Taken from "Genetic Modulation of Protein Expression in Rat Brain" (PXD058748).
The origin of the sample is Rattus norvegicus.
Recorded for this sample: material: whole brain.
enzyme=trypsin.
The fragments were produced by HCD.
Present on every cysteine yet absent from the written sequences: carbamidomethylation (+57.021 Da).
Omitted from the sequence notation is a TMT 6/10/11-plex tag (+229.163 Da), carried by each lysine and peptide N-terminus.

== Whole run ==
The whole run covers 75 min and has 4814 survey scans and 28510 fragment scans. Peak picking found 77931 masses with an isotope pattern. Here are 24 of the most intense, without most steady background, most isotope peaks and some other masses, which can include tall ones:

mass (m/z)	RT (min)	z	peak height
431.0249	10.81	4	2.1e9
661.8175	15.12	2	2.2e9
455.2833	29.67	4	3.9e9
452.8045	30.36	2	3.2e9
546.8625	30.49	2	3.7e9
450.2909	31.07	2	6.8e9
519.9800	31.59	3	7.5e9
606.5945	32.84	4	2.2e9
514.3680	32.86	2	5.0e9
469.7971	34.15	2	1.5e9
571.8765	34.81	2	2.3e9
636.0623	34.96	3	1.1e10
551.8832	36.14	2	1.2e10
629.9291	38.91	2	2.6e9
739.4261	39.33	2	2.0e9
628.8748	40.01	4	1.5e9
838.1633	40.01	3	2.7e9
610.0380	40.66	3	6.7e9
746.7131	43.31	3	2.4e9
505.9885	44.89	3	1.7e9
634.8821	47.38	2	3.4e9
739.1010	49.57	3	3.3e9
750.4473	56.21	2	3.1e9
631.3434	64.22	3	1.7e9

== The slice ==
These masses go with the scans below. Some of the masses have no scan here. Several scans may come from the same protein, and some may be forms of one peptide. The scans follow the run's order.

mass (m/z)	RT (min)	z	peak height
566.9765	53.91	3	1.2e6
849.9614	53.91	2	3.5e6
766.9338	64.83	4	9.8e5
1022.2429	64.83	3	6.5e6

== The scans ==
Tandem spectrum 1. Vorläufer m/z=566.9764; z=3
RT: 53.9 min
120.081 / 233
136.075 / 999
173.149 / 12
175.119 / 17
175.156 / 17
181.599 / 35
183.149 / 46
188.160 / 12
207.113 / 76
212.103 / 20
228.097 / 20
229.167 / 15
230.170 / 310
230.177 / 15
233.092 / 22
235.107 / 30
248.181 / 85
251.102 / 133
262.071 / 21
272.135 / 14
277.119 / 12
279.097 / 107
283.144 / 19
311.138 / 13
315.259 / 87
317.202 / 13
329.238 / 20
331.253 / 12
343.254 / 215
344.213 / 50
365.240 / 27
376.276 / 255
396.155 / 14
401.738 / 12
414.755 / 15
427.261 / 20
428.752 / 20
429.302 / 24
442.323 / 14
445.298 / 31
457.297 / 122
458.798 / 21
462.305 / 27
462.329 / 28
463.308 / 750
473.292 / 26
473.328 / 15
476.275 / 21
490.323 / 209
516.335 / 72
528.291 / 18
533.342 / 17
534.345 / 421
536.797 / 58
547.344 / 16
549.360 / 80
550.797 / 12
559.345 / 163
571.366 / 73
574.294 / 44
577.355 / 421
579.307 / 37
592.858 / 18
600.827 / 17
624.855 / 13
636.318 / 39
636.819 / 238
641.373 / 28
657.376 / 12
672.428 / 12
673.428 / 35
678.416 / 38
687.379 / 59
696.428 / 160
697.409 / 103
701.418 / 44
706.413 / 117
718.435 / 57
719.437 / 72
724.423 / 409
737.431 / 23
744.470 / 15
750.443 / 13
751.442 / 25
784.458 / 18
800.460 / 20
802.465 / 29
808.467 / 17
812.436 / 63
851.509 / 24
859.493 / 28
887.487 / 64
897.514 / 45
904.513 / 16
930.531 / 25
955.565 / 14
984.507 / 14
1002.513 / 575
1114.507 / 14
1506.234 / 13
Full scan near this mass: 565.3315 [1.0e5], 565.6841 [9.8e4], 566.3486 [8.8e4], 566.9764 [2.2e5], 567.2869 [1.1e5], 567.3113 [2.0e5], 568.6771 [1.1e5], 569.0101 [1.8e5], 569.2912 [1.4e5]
Possible identities:
* LFSFYDYASK (0.99)
Protein: Abraxas 2, BRISC complex subunit (Abraxas2, D4A415)
Fragment matches:
  120.081 immonium F
  136.075 immonium Y
  207.113 internal FS-CO
  230.170 whole tag
  235.107 internal FS
  251.102 internal YD-CO
  279.097 internal YD
  283.144 internal FY-CO
  311.138 internal FY
  315.259 a1+
  343.254 b1+
  376.276 y1+
  445.298 y2-H2O+
  462.329 a2+
  463.308 y2+
  490.323 b2+
  516.335 y3-H2O+
  534.345 y3+
  549.360 a3+
  559.345 b3-H2O+
  577.355 b3+
  696.428 a4+
  697.409 y4+
  706.413 b4-H2O+
  724.423 b4+
  812.436 y5+
  859.493 a5+
  887.487 b5+
  984.507 b6-H2O+
  1002.513 b6+

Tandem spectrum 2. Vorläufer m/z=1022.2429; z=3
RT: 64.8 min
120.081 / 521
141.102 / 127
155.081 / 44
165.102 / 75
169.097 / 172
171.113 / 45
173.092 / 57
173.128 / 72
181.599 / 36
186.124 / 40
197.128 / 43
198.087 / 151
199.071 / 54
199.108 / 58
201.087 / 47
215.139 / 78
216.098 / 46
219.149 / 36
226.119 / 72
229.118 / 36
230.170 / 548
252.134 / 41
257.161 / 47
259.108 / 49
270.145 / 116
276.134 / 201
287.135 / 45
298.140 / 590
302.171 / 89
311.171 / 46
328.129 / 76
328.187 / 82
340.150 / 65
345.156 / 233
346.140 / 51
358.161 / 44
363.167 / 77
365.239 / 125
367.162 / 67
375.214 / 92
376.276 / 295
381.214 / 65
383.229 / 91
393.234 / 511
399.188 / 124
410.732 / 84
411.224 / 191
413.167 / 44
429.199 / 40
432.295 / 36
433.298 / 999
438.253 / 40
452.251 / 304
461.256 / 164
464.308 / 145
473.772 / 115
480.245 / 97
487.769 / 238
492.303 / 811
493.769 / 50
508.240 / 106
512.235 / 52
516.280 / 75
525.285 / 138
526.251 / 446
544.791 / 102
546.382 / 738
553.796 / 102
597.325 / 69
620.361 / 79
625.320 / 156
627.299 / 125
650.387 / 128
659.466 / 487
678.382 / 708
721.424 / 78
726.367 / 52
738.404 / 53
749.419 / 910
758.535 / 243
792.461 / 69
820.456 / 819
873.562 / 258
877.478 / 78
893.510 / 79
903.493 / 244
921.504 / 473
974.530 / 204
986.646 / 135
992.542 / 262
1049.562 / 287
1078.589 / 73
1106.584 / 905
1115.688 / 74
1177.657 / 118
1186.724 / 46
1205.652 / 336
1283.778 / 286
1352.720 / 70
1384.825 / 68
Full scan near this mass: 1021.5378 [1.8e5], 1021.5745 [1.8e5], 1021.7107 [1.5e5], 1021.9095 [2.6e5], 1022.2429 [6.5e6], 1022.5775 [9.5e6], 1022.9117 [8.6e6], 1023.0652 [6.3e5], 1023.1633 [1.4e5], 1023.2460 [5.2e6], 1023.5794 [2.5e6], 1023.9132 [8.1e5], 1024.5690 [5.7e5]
Possible identities:
* YVWAATAGGVFQSITPAEIDVIIGK (0.99)
Protein: Profilin-2 (Pfn2, Q9EPC6)
Fragment matches:
  120.081 immonium F
  141.102 internal PA-CO
  155.081 internal AT-H2O
  169.097 internal PA
  171.113 internal IG
  173.092 internal AT
  197.128 internal IT-H2O
  198.087 internal QS-H2O
  199.108 internal TP
  201.087 internal AE
  215.139 internal IT
  216.098 internal QS
  229.118 internal ID
  230.170 whole tag
  252.134 internal TPA-H2O
  270.145 internal TPA
  276.134 internal FQ
  287.135 internal TAGG
  298.140 internal PAE
  302.171 internal SIT
  328.187 internal IDV
  340.150 internal EID-H2O
  345.156 internal FQS-H2O
  358.161 internal EID
  363.167 internal FQS
  365.239 a1+
  376.276 y1+
  383.229 internal ITPA
  393.234 b1+
  399.188 internal TPAE
  411.224 internal PAEI
  429.199 internal AEID
  433.298 y2+
  464.308 a2+
  492.303 b2+
  526.251 internal PAEID
  546.382 y3+
  625.320 internal PAEIDV
  650.387 a3+
  659.466 y4+
  678.382 b3+
  721.424 a4+
  749.419 b4+
  758.535 y5+
  792.461 a5+
  820.456 b5+
  873.562 y6+
  893.510 a6+
  903.493 b6-H2O+
  921.504 b6+
  974.530 b7-H2O+
  986.646 y7+
  992.542 b7+
  1049.562 b8+
  1078.589 a9+
  1106.584 b9+
  1115.688 y8+
  1177.657 a10+
  1186.724 y9+
  1205.652 b10+
  1283.778 y10+
  1352.720 b11+
  1384.825 y11+

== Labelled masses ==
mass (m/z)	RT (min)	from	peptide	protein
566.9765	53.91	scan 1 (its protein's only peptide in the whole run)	LFSFYDYASK	Abraxas2 (rests on one peptide)
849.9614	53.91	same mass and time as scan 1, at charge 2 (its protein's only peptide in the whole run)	LFSFYDYASK	Abraxas2 (rests on one peptide)
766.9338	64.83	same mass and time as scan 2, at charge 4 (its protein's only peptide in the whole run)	YVWAATAGGVFQSITPAEIDVIIGK	Pfn2 (rests on one peptide)
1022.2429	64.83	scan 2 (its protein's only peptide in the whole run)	YVWAATAGGVFQSITPAEIDVIIGK	Pfn2 (rests on one peptide)